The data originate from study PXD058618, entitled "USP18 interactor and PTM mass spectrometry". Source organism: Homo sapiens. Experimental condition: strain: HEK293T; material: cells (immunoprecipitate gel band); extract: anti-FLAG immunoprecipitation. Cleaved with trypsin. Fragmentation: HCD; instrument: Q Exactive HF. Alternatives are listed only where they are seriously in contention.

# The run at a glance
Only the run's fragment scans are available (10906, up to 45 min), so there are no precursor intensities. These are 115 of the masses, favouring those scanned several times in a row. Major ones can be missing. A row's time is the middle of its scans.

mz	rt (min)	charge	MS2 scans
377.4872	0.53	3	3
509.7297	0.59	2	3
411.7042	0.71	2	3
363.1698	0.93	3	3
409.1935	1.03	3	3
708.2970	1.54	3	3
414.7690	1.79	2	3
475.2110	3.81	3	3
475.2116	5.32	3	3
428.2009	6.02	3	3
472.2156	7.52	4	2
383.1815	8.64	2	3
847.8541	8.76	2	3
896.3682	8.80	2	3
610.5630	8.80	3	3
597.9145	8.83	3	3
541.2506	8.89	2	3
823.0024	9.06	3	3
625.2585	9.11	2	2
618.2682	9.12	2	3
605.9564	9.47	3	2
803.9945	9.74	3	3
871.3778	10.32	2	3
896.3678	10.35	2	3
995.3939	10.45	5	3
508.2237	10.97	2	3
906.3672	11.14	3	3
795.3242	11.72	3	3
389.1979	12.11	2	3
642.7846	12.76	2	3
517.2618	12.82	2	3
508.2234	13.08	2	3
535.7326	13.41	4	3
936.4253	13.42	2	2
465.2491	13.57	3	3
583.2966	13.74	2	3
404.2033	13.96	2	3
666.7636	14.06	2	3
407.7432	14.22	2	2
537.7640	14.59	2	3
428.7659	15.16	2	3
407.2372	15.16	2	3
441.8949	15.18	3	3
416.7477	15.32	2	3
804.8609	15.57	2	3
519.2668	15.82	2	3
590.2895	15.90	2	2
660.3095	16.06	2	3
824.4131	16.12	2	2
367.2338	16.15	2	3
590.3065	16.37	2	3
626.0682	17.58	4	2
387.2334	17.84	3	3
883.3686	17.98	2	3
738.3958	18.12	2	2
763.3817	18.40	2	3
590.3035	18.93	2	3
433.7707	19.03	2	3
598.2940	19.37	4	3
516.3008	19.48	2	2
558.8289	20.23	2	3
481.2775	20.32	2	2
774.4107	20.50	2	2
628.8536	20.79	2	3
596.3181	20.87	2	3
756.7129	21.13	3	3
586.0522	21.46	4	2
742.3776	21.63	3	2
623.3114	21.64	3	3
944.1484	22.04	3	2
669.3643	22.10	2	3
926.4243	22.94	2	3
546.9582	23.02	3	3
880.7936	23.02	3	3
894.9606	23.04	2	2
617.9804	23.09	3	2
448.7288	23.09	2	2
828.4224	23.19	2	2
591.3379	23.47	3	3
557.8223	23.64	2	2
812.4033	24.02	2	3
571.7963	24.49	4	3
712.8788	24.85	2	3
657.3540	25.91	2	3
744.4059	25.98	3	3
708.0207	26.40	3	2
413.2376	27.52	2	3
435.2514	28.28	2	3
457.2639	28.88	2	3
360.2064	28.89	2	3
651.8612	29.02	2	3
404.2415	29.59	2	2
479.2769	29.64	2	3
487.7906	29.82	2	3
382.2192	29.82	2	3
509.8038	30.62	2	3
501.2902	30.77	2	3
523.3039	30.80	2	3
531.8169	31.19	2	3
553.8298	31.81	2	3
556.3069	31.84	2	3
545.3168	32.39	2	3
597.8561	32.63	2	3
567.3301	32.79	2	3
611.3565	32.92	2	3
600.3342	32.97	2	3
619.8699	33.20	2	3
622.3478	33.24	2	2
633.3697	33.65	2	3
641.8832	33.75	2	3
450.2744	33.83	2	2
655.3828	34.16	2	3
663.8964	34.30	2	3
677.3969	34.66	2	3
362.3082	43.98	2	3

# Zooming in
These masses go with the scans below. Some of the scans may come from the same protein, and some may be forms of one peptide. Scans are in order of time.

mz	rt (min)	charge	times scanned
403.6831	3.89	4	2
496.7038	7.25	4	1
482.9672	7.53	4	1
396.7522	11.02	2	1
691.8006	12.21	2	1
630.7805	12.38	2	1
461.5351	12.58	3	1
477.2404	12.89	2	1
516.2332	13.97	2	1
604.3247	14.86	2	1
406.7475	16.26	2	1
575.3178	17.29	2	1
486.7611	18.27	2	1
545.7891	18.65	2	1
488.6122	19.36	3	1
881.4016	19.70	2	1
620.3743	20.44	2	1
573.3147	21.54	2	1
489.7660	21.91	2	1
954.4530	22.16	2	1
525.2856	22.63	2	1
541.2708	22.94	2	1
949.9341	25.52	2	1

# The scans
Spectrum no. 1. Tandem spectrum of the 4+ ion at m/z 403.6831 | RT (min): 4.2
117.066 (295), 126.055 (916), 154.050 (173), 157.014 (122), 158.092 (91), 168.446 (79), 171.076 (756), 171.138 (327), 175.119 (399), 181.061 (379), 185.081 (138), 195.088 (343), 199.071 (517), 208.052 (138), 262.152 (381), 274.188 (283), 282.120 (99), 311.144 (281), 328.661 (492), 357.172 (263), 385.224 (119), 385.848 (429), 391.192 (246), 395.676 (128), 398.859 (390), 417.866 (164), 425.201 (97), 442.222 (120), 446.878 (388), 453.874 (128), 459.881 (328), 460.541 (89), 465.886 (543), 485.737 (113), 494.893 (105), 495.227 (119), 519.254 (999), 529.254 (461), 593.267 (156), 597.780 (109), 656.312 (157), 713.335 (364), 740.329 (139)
Interpretation: ESGSGHSSGLGHQESR (very high)
Fragment assignments:
175.119 y1 +R
262.152 y2 +S
391.192 y3 +E
519.254 y4 +Q
656.312 y5 +H
328.661 y5++
713.335 y6 +G
357.172 y6++
442.222 y8++ +GL
485.737 y9++ +S
529.254 y10++ +S
597.780 y11++ +H
398.859 y11+++
417.866 y12+++ +G
446.878 y13+++ +S
465.886 y14+++ +G
494.893 y15+++ +S
158.092 y1-NH3
199.071 b2-H2O
195.088 GH internal
282.120 SGH internal
495.227 y15+++ 13C

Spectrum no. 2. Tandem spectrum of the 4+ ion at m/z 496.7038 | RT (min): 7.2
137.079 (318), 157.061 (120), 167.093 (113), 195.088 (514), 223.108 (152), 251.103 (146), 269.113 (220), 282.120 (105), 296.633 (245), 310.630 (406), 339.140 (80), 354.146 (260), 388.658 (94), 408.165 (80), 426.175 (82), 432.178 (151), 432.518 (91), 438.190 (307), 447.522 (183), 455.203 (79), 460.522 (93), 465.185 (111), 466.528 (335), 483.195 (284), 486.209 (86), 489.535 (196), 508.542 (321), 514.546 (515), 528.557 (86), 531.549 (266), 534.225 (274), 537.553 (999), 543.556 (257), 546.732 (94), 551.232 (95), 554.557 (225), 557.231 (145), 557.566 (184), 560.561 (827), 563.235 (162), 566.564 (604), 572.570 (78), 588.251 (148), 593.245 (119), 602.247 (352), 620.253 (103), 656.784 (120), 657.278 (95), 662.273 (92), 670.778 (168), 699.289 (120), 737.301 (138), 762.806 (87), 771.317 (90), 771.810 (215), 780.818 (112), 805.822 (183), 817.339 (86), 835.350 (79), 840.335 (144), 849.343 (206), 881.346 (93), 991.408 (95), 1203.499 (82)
Interpretation: HGSGSGHSSSHGQHGSGSSYS (very high)
Fragment assignments:
269.113 y2 +YS
195.088 b2 +HG
282.120 b3 +S
339.140 b4 +G
426.175 b5 +S
483.195 b6 +G
620.253 b7 +H
310.630 b7++
354.146 b8++ +S
881.346 b10 +SS
1203.499 b13 +HGQ
602.247 b13++
670.778 b14++ +H
447.522 b14+++
699.289 b15++ +G
466.528 b15+++
771.317 b17++ +SG
514.546 b17+++
543.556 b18+++ +S
572.570 b19+++ +S
251.103 y2-H2O
408.165 b5-H2O
465.185 b6-H2O
388.658 b9-H2O++
432.178 b10-H2O++
593.245 b13-H2O++
662.273 b14-NH3++
762.806 b17-NH3++
805.822 b18-H2O++
849.343 b19-H2O++
167.093 a2
455.203 a6

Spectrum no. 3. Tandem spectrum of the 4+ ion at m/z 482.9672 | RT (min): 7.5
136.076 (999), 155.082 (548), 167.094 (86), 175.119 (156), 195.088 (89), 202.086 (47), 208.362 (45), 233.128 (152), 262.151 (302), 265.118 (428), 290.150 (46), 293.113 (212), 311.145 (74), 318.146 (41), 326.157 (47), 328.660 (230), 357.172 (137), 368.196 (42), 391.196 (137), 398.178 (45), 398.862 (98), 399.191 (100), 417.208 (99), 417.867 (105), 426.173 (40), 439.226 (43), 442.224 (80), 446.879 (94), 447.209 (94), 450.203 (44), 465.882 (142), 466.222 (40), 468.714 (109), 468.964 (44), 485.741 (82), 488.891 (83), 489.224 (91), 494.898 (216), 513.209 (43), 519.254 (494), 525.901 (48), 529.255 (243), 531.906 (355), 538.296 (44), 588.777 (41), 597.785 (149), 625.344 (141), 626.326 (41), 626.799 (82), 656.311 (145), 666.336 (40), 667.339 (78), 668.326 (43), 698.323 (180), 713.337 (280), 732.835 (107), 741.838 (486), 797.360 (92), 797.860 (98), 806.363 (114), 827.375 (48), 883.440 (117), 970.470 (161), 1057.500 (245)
Relative to scan 1, the neutral mass is about 317.14 Da heavier. The peaks in common include scan 1's y9++, y10++, y11++, y11+++, y12+++, y13+++, y14+++ and y15+++.
Interpretation: GPYESGSGHSSGLGHQESR (very high)
Fragment assignments:
175.119 y1 +R
262.151 y2 +S
391.196 y3 +E
519.254 y4 +Q
656.311 y5 +H
328.660 y5++
713.337 y6 +G
357.172 y6++
883.440 y8 +GL
442.224 y8++
970.470 y9 +S
485.741 y9++
1057.500 y10 +S
529.255 y10++
597.785 y11++ +H
398.862 y11+++
417.867 y12+++ +G
446.879 y13+++ +S
698.323 y14++ +G
465.882 y14+++
741.838 y15++ +S
494.898 y15+++
806.363 y16++ +E
468.714 y18++++ +PY
155.082 b2 +GP
318.146 b3 +Y
588.777 y11-H2O++
732.835 y15-H2O++
797.360 y16-H2O++
290.150 a3
167.094 GH-CO internal
195.088 GH internal
265.118 YE-CO internal
293.113 YE internal
136.076 imm. Y
468.964 y18++++ 13C
797.860 y16-H2O++ 13C

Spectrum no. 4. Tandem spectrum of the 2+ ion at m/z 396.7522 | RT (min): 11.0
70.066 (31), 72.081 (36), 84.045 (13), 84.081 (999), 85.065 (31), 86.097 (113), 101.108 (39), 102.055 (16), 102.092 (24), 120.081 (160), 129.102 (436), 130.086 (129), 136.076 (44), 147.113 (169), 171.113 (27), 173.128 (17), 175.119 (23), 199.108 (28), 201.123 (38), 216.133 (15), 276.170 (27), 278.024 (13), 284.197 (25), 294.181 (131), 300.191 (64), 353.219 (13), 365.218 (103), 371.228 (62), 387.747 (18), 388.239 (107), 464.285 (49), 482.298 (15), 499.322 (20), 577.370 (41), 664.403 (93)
Interpretation: KSLVAFK (very high)
Fragment assignments:
147.113 y1 +K
294.181 y2 +F
365.218 y3 +A
464.285 y4 +V
577.370 y5 +L
664.403 y6 +S
216.133 b2 +KS
499.322 b5 +LVA
129.102 y1-H2O
130.086 y1-NH3
276.170 y2-H2O
199.108 b2-NH3
482.298 b5-NH3
101.108 a1
387.747 precursor-H2O++
388.239 precursor-NH3++
284.197 LVA internal
300.191 SLV internal
371.228 SLVA internal
72.081 imm. V
84.081 imm. K-NH3
86.097 imm. L/I
120.081 imm. F

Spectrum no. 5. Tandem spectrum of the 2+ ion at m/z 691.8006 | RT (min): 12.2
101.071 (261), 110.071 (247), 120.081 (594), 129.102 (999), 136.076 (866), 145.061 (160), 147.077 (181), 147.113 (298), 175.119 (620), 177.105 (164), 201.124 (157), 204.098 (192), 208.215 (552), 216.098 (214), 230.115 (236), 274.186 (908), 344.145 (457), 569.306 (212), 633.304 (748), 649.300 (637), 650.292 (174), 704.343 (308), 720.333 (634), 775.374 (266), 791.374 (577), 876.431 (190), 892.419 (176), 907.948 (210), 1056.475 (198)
Interpretation: IDDM(+15.99)TAAPM(+31.99)DVR (high)
Fragment assignments:
175.119 y1 +R
274.186 y2 +V
649.300 y5 +PM(+31.99)D
720.333 y6 +A
791.374 y7 +A
892.419 y8 +T
344.145 b3 +IDD
201.124 a2

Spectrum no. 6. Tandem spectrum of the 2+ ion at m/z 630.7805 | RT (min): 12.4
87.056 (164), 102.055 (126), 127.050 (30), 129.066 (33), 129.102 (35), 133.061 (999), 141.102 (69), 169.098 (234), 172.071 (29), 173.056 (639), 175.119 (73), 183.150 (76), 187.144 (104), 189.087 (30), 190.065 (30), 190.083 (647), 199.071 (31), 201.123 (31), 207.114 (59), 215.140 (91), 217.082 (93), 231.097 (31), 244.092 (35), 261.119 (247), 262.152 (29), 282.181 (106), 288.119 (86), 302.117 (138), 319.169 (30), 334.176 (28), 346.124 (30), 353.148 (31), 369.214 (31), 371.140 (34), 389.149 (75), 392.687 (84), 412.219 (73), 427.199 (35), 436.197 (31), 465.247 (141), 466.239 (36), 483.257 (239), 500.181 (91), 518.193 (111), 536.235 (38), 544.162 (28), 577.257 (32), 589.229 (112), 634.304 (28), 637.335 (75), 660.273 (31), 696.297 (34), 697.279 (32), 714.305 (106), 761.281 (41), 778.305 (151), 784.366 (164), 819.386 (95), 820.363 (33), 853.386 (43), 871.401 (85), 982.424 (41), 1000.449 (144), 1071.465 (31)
Interpretation: APISNPGM(+15.99)SEAGN (very high)
Fragment assignments:
133.061 y1 +N
190.083 y2 +G
261.119 y3 +A
778.305 y8
169.098 b2 +AP
282.181 b3 +I
369.214 b4 +S
483.257 b5 +N
637.335 b7 +PG
784.366 b8 +M(+15.99)
871.401 b9 +S
1000.449 b10 +E
172.071 y2-H2O
173.056 y2-NH3
244.092 y3-NH3
714.305 y8-CH4SO
761.281 y8-NH3
465.247 b5-H2O
853.386 b9-H2O
982.424 b10-H2O
141.102 a2
129.066 AG internal
189.087 SE-CO internal
199.071 SE-H2O internal
201.123 IS internal
217.082 SE internal
288.119 SEA internal
302.117 PGM(+15.99) internal
389.149 PGM(+15.99)S internal
412.219 PISN internal
518.193 PGM(+15.99)SE internal
589.229 PGM(+15.99)SEA internal
87.056 imm. N
102.055 imm. E

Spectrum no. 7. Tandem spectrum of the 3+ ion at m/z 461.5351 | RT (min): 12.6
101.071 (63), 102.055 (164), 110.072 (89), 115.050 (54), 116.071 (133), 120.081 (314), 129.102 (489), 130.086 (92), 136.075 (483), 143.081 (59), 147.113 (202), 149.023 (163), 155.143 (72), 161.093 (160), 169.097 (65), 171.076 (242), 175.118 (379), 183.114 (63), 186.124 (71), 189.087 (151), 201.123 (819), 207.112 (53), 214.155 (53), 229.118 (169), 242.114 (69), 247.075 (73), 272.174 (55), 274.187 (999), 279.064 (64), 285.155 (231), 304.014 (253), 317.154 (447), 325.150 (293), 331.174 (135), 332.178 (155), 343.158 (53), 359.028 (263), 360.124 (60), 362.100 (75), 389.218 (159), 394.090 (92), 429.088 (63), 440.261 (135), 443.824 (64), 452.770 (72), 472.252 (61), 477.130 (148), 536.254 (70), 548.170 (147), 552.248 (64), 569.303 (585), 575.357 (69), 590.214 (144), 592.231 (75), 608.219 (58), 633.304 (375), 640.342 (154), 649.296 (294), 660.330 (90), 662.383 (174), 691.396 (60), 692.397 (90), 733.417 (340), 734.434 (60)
The same neutral mass as scan 5, in a different charge state and at about the same time. Shared peaks include scan 5's y1, y2 and y5.
Interpretation: IDDM(+15.99)TAAPM(+31.99)DVR (high)
Fragment assignments:
175.118 y1 +R
274.187 y2 +V
389.218 y3 +D
552.248 y4 +M(+31.99)
649.296 y5 +P
325.150 y5++
229.118 b2 +ID
592.231 b5 +DM(+15.99)T
201.123 a2

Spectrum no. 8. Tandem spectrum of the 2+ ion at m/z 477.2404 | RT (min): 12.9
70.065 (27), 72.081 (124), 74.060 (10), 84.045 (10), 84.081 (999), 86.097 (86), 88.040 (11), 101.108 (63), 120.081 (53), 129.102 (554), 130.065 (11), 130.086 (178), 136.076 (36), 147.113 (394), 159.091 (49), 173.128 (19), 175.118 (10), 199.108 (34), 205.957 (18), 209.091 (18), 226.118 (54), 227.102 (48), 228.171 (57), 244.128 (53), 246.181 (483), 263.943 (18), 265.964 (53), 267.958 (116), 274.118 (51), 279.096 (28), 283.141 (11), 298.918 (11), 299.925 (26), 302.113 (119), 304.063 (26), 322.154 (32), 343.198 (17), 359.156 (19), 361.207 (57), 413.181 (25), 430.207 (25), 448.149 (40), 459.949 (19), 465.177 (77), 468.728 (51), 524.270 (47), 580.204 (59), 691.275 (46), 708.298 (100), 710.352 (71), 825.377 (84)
Interpretation: KDWYDVK (very high)
Fragment assignments:
147.113 y1 +K
246.181 y2 +V
361.207 y3 +D
524.270 y4 +Y
710.352 y5 +W
825.377 y6 +D
244.128 b2 +KD
430.207 b3 +W
708.298 b5 +YD
129.102 y1-H2O
130.086 y1-NH3
228.171 y2-H2O
343.198 y3-H2O
226.118 b2-H2O
227.102 b2-NH3
413.181 b3-NH3
691.275 b5-NH3
101.108 a1
468.728 precursor-NH3++
274.118 DW-CO internal
279.096 YD internal
302.113 DW internal
465.177 DWY internal
580.204 DWYD internal
72.081 imm. V
84.081 imm. K-NH3
88.040 imm. D
136.076 imm. Y
159.091 imm. W

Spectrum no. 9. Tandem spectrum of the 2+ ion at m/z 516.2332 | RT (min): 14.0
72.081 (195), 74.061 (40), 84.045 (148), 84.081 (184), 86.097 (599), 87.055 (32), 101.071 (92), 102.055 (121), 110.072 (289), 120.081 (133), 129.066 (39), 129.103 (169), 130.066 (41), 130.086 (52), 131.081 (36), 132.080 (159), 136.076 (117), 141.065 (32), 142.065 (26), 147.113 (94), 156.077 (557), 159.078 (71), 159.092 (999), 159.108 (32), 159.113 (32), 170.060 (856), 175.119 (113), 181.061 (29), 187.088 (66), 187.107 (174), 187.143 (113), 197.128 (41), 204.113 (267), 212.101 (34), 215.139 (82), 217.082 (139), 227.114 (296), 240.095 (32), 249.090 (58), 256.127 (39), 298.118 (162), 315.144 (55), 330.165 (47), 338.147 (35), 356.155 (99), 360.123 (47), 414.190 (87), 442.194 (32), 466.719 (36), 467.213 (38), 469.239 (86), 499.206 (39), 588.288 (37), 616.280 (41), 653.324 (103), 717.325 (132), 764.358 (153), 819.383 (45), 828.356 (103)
Interpretation: WQTM(+15.99)IEAH (very high)
Fragment assignments:
156.077 y1 +H
227.114 y2 +A
356.155 y3 +E
469.239 y4 +I
616.280 y5 +M(+15.99)
717.325 y6 +T
315.144 b2 +WQ
338.147 y3-H2O
653.324 y6-CH4SO
828.356 y7-NH3
414.190 y7-H2O++
298.118 b2-NH3
249.090 TM(+15.99) internal
74.061 imm. T
84.045 imm. E-H2O
86.097 imm. L/I
101.071 imm. Q
102.055 imm. E
110.072 imm. H
159.092 imm. W

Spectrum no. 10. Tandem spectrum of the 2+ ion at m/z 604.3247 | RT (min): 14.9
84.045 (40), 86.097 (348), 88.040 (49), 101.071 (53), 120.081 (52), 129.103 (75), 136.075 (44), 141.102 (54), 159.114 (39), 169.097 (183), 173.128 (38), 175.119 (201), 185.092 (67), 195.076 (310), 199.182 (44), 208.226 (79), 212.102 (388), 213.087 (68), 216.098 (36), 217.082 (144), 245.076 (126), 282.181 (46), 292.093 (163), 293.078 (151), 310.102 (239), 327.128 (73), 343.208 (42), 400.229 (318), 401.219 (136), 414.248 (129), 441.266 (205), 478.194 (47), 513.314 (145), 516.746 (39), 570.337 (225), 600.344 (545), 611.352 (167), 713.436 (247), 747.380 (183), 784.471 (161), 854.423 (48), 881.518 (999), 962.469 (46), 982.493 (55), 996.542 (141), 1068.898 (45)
Interpretation: NPDPAISVAPAR (very high)
Fragment assignments:
175.119 y1 +R
343.208 y3 +PA
414.248 y4 +A
513.314 y5 +V
600.344 y6 +S
713.436 y7 +I
784.471 y8 +A
881.518 y9 +P
441.266 y9++
996.542 y10 +D
212.102 b2 +NP
327.128 b3 +D
195.076 b2-NH3
310.102 b3-NH3
478.194 b5-NH3
141.102 PA-CO internal
169.097 PA internal
185.092 PD-CO internal
213.087 PD internal
282.181 PAI internal
86.097 imm. L/I
88.040 imm. D

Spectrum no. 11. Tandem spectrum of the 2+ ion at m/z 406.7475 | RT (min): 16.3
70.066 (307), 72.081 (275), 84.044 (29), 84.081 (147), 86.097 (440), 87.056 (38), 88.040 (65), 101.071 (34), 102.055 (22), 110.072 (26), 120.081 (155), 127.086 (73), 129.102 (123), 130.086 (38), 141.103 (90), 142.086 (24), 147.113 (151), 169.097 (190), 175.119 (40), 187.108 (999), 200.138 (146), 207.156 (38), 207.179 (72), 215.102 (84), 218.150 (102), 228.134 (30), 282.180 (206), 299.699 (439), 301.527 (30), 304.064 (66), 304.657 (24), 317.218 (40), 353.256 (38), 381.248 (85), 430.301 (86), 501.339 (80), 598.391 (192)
Interpretation: DVPALVAK (very high)
Fragment assignments:
147.113 y1 +K
218.150 y2 +A
317.218 y3 +V
430.301 y4 +L
501.339 y5 +A
598.391 y6 +P
299.699 y6++
215.102 b2 +DV
129.102 y1-H2O
130.086 y1-NH3
200.138 y2-H2O
88.040 a1
187.108 a2
141.103 PA-CO internal
169.097 PA internal
282.180 PAL internal
381.248 VPAL internal
70.066 imm. P
72.081 imm. V
84.081 imm. K-NH3
86.097 imm. L/I

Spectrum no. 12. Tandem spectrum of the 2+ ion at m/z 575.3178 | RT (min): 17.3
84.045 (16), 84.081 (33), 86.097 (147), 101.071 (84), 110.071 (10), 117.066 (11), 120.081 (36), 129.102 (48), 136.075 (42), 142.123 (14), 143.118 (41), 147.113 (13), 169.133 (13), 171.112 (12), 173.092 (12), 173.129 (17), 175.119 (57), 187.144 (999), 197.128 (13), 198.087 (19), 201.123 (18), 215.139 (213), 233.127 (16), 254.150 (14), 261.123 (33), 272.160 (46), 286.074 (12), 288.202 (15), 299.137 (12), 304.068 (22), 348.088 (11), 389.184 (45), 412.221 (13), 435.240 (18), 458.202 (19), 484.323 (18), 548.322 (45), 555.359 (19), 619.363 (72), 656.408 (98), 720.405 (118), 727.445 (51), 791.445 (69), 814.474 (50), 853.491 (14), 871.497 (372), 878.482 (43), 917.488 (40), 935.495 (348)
Interpretation: TLGSATALM(+15.99)IR (very high)
Fragment assignments:
175.119 y1 +R
288.202 y2 +I
435.240 y3 +M(+15.99)
548.322 y4 +L
619.363 y5 +A
720.405 y6 +T
791.445 y7 +A
878.482 y8 +S
935.495 y9 +G
215.139 b2 +TL
272.160 b3 +G
484.323 y4-CH4SO
555.359 y5-CH4SO
656.408 y6-CH4SO
727.445 y7-CH4SO
814.474 y8-CH4SO
871.497 y9-CH4SO
917.488 y9-H2O
197.128 b2-H2O
254.150 b3-H2O
412.221 b5-H2O
187.144 a2
143.118 LG-CO internal
171.112 LG internal
173.092 AT internal
86.097 imm. L/I

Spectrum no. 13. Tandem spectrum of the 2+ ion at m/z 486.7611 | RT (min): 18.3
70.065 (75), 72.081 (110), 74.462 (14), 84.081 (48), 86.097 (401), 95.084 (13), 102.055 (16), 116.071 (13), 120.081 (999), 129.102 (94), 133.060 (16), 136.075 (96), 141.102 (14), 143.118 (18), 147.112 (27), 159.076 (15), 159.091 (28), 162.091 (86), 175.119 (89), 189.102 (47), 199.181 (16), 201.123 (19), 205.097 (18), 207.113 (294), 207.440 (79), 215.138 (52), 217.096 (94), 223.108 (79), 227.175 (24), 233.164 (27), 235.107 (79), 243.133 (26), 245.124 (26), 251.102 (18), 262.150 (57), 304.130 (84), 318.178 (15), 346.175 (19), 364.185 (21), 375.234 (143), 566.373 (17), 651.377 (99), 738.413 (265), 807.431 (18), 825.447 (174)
Interpretation: FSSYLLSR (very high)
Fragment assignments:
175.119 y1 +R
262.150 y2 +S
375.234 y3 +L
651.377 y5 +YL
738.413 y6 +S
825.447 y7 +S
235.107 b2 +FS
245.124 y2-NH3
807.431 y7-H2O
217.096 b2-H2O
304.130 b3-H2O
207.113 a2
199.181 LL-CO internal
201.123 LS internal
223.108 SY-CO internal
227.175 LL internal
251.102 SY internal
346.175 SYL-H2O internal
364.185 SYL internal
86.097 imm. L/I
120.081 imm. F
136.075 imm. Y

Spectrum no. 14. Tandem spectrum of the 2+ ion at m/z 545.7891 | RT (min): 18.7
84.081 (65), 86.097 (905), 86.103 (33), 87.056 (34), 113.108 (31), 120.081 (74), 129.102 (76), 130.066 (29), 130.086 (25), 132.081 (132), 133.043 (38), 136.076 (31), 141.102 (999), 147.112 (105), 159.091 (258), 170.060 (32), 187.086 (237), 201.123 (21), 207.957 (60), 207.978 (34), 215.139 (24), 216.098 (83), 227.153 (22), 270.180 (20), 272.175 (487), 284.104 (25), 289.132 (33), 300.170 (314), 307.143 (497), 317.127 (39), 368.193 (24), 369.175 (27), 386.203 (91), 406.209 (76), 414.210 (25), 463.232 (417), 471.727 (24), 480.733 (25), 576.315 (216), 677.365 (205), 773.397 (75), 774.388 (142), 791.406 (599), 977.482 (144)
Interpretation: LWNTLGVC(+57.02)K (very high)
Fragment assignments:
147.112 y1 +K
307.143 y2 +C(+57.02)
406.209 y3 +V
463.232 y4 +G
576.315 y5 +L
677.365 y6 +T
791.406 y7 +N
977.482 y8 +W
300.170 b2 +LW
414.210 b3 +N
129.102 y1-H2O
130.086 y1-NH3
289.132 y2-H2O
773.397 y7-H2O
480.733 y8-NH3++
272.175 a2
215.139 TL internal
216.098 NT internal
270.180 LGV internal
317.127 GVC(+57.02) internal
386.203 NTLG internal
84.081 imm. K-NH3
86.097 imm. L/I
87.056 imm. N
133.043 imm. C(cam)
159.091 imm. W

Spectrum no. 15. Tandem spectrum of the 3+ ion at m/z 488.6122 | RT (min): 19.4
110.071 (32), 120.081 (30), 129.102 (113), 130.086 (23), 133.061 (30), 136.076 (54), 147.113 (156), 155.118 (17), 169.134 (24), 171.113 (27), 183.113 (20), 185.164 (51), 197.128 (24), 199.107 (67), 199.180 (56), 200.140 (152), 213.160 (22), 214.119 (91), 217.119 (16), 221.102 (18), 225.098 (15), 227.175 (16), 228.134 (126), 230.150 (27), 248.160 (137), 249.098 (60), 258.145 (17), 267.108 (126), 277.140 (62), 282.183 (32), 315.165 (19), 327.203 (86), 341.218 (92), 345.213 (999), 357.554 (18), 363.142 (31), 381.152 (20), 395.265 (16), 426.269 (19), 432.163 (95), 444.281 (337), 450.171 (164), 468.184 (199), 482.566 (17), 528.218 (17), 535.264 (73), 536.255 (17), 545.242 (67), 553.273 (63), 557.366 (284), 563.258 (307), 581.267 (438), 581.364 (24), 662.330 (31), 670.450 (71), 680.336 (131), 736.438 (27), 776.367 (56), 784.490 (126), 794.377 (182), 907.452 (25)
Interpretation: EHGGSIVNIIVPTK (very high)
Fragment assignments:
147.113 y1 +K
248.160 y2 +T
345.213 y3 +P
444.281 y4 +V
557.366 y5 +I
670.450 y6 +I
784.490 y7 +N
267.108 b2 +EH
381.152 b4 +GG
468.184 b5 +S
581.267 b6 +I
680.336 b7 +V
794.377 b8 +N
129.102 y1-H2O
130.086 y1-NH3
230.150 y2-H2O
327.203 y3-H2O
426.269 y4-H2O
249.098 b2-H2O
363.142 b4-H2O
450.171 b5-H2O
563.258 b6-H2O
662.330 b7-H2O
776.367 b8-H2O
553.273 a6
169.134 VP-CO internal
171.113 PT-CO internal
185.164 IV-CO internal
197.128 VP internal
199.107 PT internal
199.180 II-CO internal
200.140 NI-CO internal
213.160 IV internal
214.119 VN internal
227.175 II internal
228.134 NI internal
258.145 GSI internal
315.165 GGSI internal
341.218 NII internal
110.071 imm. H

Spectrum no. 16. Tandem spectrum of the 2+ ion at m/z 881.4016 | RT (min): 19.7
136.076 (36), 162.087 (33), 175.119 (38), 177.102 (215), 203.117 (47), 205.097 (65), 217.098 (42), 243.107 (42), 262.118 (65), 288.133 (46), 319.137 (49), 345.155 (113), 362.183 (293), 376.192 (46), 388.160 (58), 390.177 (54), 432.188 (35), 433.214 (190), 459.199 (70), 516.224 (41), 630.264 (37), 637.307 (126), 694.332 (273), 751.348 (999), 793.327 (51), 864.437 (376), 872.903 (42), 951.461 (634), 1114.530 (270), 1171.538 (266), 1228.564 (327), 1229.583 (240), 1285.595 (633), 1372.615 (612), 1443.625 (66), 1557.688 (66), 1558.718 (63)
Interpretation: unidentified

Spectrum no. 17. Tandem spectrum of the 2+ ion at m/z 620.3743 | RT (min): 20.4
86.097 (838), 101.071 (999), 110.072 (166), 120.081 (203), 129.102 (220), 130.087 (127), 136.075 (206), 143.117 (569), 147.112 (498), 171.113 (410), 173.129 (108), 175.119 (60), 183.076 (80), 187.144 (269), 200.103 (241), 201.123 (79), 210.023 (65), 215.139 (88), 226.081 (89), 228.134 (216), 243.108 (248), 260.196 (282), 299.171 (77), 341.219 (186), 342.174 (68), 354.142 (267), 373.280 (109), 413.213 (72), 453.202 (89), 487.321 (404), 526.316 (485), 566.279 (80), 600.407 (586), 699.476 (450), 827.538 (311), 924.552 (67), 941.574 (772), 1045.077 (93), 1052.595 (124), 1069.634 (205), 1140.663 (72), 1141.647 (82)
Interpretation: VAQNQVLNLIK (very high)
Fragment assignments:
147.112 y1 +K
260.196 y2 +I
373.280 y3 +L
487.321 y4 +N
600.407 y5 +L
699.476 y6 +V
827.538 y7 +Q
941.574 y8 +N
1069.634 y9 +Q
1140.663 y10 +A
171.113 b2 +VA
299.171 b3 +Q
413.213 b4 +N
129.102 y1-H2O
130.087 y1-NH3
924.552 y8-NH3
143.117 a2
200.103 AQ internal
228.134 QV internal
243.108 QN internal
341.219 QVL internal
342.174 NQV internal
86.097 imm. L/I
101.071 imm. Q

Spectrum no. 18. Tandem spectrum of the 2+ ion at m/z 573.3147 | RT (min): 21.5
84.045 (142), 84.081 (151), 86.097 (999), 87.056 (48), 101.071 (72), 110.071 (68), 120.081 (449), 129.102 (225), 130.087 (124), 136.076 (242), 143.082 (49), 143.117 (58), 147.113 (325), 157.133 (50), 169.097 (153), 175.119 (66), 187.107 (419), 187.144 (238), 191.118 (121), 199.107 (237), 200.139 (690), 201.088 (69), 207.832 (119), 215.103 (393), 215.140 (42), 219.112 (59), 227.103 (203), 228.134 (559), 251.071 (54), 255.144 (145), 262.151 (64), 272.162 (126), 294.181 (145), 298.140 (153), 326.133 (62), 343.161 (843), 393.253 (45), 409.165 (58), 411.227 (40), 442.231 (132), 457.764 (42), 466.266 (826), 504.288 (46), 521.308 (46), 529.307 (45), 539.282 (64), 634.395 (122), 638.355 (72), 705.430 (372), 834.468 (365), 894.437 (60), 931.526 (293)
Interpretation: VDPEALQVFK (very high)
Fragment assignments:
147.113 y1 +K
294.181 y2 +F
393.253 y3 +V
521.308 y4 +Q
634.395 y5 +L
705.430 y6 +A
834.468 y7 +E
931.526 y8 +P
466.266 y8++
215.103 b2 +VD
129.102 y1-H2O
130.087 y1-NH3
187.107 a2
199.107 PE-CO internal
200.139 QV-CO internal
201.088 EA internal
227.103 PE internal
228.134 QV internal
298.140 PEA internal
411.227 PEAL internal
442.231 EALQ internal
539.282 PEALQ internal
638.355 PEALQV internal
84.045 imm. E-H2O
84.081 imm. K-NH3
86.097 imm. L/I
101.071 imm. Q
120.081 imm. F

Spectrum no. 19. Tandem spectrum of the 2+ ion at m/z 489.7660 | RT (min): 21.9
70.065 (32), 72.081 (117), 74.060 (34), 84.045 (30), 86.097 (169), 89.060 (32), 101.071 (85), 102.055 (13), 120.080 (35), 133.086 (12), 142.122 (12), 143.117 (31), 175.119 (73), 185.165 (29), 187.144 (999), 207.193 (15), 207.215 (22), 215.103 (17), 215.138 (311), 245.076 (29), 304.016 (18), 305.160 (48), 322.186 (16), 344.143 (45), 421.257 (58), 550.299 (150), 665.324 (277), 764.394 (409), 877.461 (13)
Interpretation: TLVDEVFR (very high)
Fragment assignments:
175.119 y1 +R
322.186 y2 +F
421.257 y3 +V
550.299 y4 +E
665.324 y5 +D
764.394 y6 +V
877.461 y7 +L
215.138 b2 +TL
305.160 y2-NH3
74.060 a1
187.144 a2
215.103 VD internal
245.076 DE internal
344.143 VDE internal
72.081 imm. V
84.045 imm. E-H2O
86.097 imm. L/I
102.055 imm. E
120.080 imm. F

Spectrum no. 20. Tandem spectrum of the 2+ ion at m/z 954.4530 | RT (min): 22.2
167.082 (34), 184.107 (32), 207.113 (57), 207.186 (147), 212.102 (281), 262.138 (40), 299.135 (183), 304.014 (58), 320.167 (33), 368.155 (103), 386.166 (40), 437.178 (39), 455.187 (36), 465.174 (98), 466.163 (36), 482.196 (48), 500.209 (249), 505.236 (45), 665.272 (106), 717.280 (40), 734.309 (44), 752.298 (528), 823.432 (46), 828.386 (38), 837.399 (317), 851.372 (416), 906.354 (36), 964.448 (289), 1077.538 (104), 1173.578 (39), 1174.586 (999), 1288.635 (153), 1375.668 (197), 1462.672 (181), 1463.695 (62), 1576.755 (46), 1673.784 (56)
Interpretation: FSPNSSNPIIVSC(+57.02)GWDK (very high)
Fragment assignments:
262.138 y2 +DK
505.236 y4 +GW
665.272 y5 +C(+57.02)
752.298 y6 +S
851.372 y7 +V
964.448 y8 +I
1077.538 y9 +I
1174.586 y10 +P
1288.635 y11 +N
1375.668 y12 +S
1462.672 y13 +S
1576.755 y14 +N
1673.784 y15 +P
837.399 y15++
734.309 b7
828.386 y15-H2O++
717.280 b7-NH3
207.113 a2
184.107 PN-CO internal
212.102 PN internal
299.135 SPN internal
386.166 SPNS internal
500.209 PNSSN internal

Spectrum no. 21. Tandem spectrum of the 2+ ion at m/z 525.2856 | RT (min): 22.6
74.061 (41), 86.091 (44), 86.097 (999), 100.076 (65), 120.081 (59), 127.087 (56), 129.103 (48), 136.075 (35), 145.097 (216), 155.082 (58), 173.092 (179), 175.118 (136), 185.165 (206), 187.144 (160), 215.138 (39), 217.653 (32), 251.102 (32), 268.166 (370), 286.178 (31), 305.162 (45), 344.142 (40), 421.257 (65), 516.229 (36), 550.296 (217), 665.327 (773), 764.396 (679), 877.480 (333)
Against scan 19, the neutral mass is about 71.04 Da heavier. Shared peaks include that scan's y1, y3, y4, y5, y6 and y7. Moved by the same mass: that scan's b2 to 286.178 (b3 here).
Interpretation: ATLVDEVFR (very high)
Fragment assignments:
175.118 y1 +R
421.257 y3 +VF
550.296 y4 +E
665.327 y5 +D
764.396 y6 +V
877.480 y7 +L
173.092 b2 +AT
286.178 b3 +L
305.162 y2-NH3
155.082 b2-H2O
268.166 b3-H2O
145.097 a2
187.144 TL-CO internal
215.138 TL internal
74.061 imm. T
86.097 imm. L/I
120.081 imm. F

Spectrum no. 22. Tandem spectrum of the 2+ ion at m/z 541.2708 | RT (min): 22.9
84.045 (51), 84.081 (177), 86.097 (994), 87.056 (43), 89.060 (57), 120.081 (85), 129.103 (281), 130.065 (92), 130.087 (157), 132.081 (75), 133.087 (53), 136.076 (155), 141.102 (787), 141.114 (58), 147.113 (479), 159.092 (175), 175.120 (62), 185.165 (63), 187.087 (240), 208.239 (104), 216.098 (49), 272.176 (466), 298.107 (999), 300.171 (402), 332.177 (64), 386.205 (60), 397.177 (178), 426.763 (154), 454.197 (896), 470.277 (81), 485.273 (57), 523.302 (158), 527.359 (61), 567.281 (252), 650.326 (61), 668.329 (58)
Relative to scan 14, this peptide measures about 9.04 Da lighter. The peaks in common include scan 14's b2 and y1. Shifted by that mass: scan 14's y2 to 298.107, y3 to 397.177, y4 to 454.197, y5 to 567.281, y6 to 668.329.
Interpretation: LWNTLGVC(+47.98)K (high)
Fragment assignments:
147.113 y1 +K
298.107 y2 +C(+47.98)
397.177 y3 +V
454.197 y4 +G
567.281 y5 +L
668.329 y6 +T
300.171 b2 +LW
129.103 y1-H2O
130.087 y1-NH3
272.176 a2
216.098 NT internal
386.205 NTLG internal
84.081 imm. K-NH3
86.097 imm. L/I
87.056 imm. N
159.092 imm. W

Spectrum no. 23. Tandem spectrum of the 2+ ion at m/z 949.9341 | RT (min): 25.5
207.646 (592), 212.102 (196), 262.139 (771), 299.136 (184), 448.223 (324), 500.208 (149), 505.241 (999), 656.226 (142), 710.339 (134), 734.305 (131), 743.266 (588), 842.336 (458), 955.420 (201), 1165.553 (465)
Against scan 20, the neutral mass is about 9.04 Da lighter. Shared peaks include that scan's b7, y2 and y4. Moved by the same mass: that scan's y5 to 656.226, y6 to 743.266, y7 to 842.336, y8 to 955.420, y10 to 1165.553.
Interpretation: FSPNSSNPIIVSC(+47.98)GWDK (high)
Fragment assignments:
262.139 y2 +DK
448.223 y3 +W
505.241 y4 +G
656.226 y5 +C(+47.98)
743.266 y6 +S
842.336 y7 +V
955.420 y8 +I
1165.553 y10 +PI
734.305 b7
212.102 PN internal
299.136 SPN internal
500.208 PNSSN internal

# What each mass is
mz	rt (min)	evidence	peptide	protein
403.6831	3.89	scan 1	ESGSGHSSGLGHQESR	HRNR, a contaminant
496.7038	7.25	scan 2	HGSGSGHSSSHGQHGSGSSYS	HRNR, a contaminant
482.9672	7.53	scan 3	GPYESGSGHSSGLGHQESR	HRNR, a contaminant
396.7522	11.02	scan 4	KSLVAFK	RPA2
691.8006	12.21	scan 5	IDDM(+15.99)TAAPM(+31.99)DVR	RPA2
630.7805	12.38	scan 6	APISNPGM(+15.99)SEAGN	RPA2
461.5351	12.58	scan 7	IDDM(+15.99)TAAPM(+31.99)DVR	RPA2
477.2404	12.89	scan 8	KDWYDVK	RPS3A
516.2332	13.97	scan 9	WQTM(+15.99)IEAH	RPS3A
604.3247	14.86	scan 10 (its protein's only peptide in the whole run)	NPDPAISVAPAR	ZNF688 (rests on one peptide)
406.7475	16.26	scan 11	DVPALVAK	PTCD2
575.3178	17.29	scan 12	TLGSATALM(+15.99)IR	MRPS2
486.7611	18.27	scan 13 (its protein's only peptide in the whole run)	FSSYLLSR	ERI3 (rests on one peptide)
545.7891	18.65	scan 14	LWNTLGVC(+57.02)K	RACK1
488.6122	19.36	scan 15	EHGGSIVNIIVPTK	PECR
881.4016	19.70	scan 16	unknown	-
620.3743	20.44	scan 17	VAQNQVLNLIK	RPA2
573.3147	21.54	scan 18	VDPEALQVFK	ASB1
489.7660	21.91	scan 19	TLVDEVFR	RPA2
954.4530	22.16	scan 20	FSPNSSNPIIVSC(+57.02)GWDK	RACK1
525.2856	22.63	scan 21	ATLVDEVFR	RPA2
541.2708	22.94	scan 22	LWNTLGVC(+47.98)K	RACK1
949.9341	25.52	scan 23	FSPNSSNPIIVSC(+47.98)GWDK	RACK1

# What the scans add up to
- Scans 1, 2 and 3: 3 peptides of Hornerin (HRNR, Q86YZ3), a common contaminant. These scans cover residues 312-332 and 572-590 of its 2850 residues.
- Scans 4, 5, 6, 7, 17, 19 and 21: 6 peptides of Replication protein A 32 kDa subunit (RPA2, P15927). These scans cover residues 57-65, 94-105, 139-145, 181-193 and 207-217 of its 270 residues.
- Scans 8 and 9: 2 peptides of Small ribosomal subunit protein eS1 (RPS3A, P61247). These scans cover residues 28-34 and 117-124 of its 264 residues.
- Scans 14, 20, 22 and 23: 2 peptides of Small ribosomal subunit protein RACK1 (RACK1, P63244). These scans cover residues 131-139 and 156-172 of its 317 residues.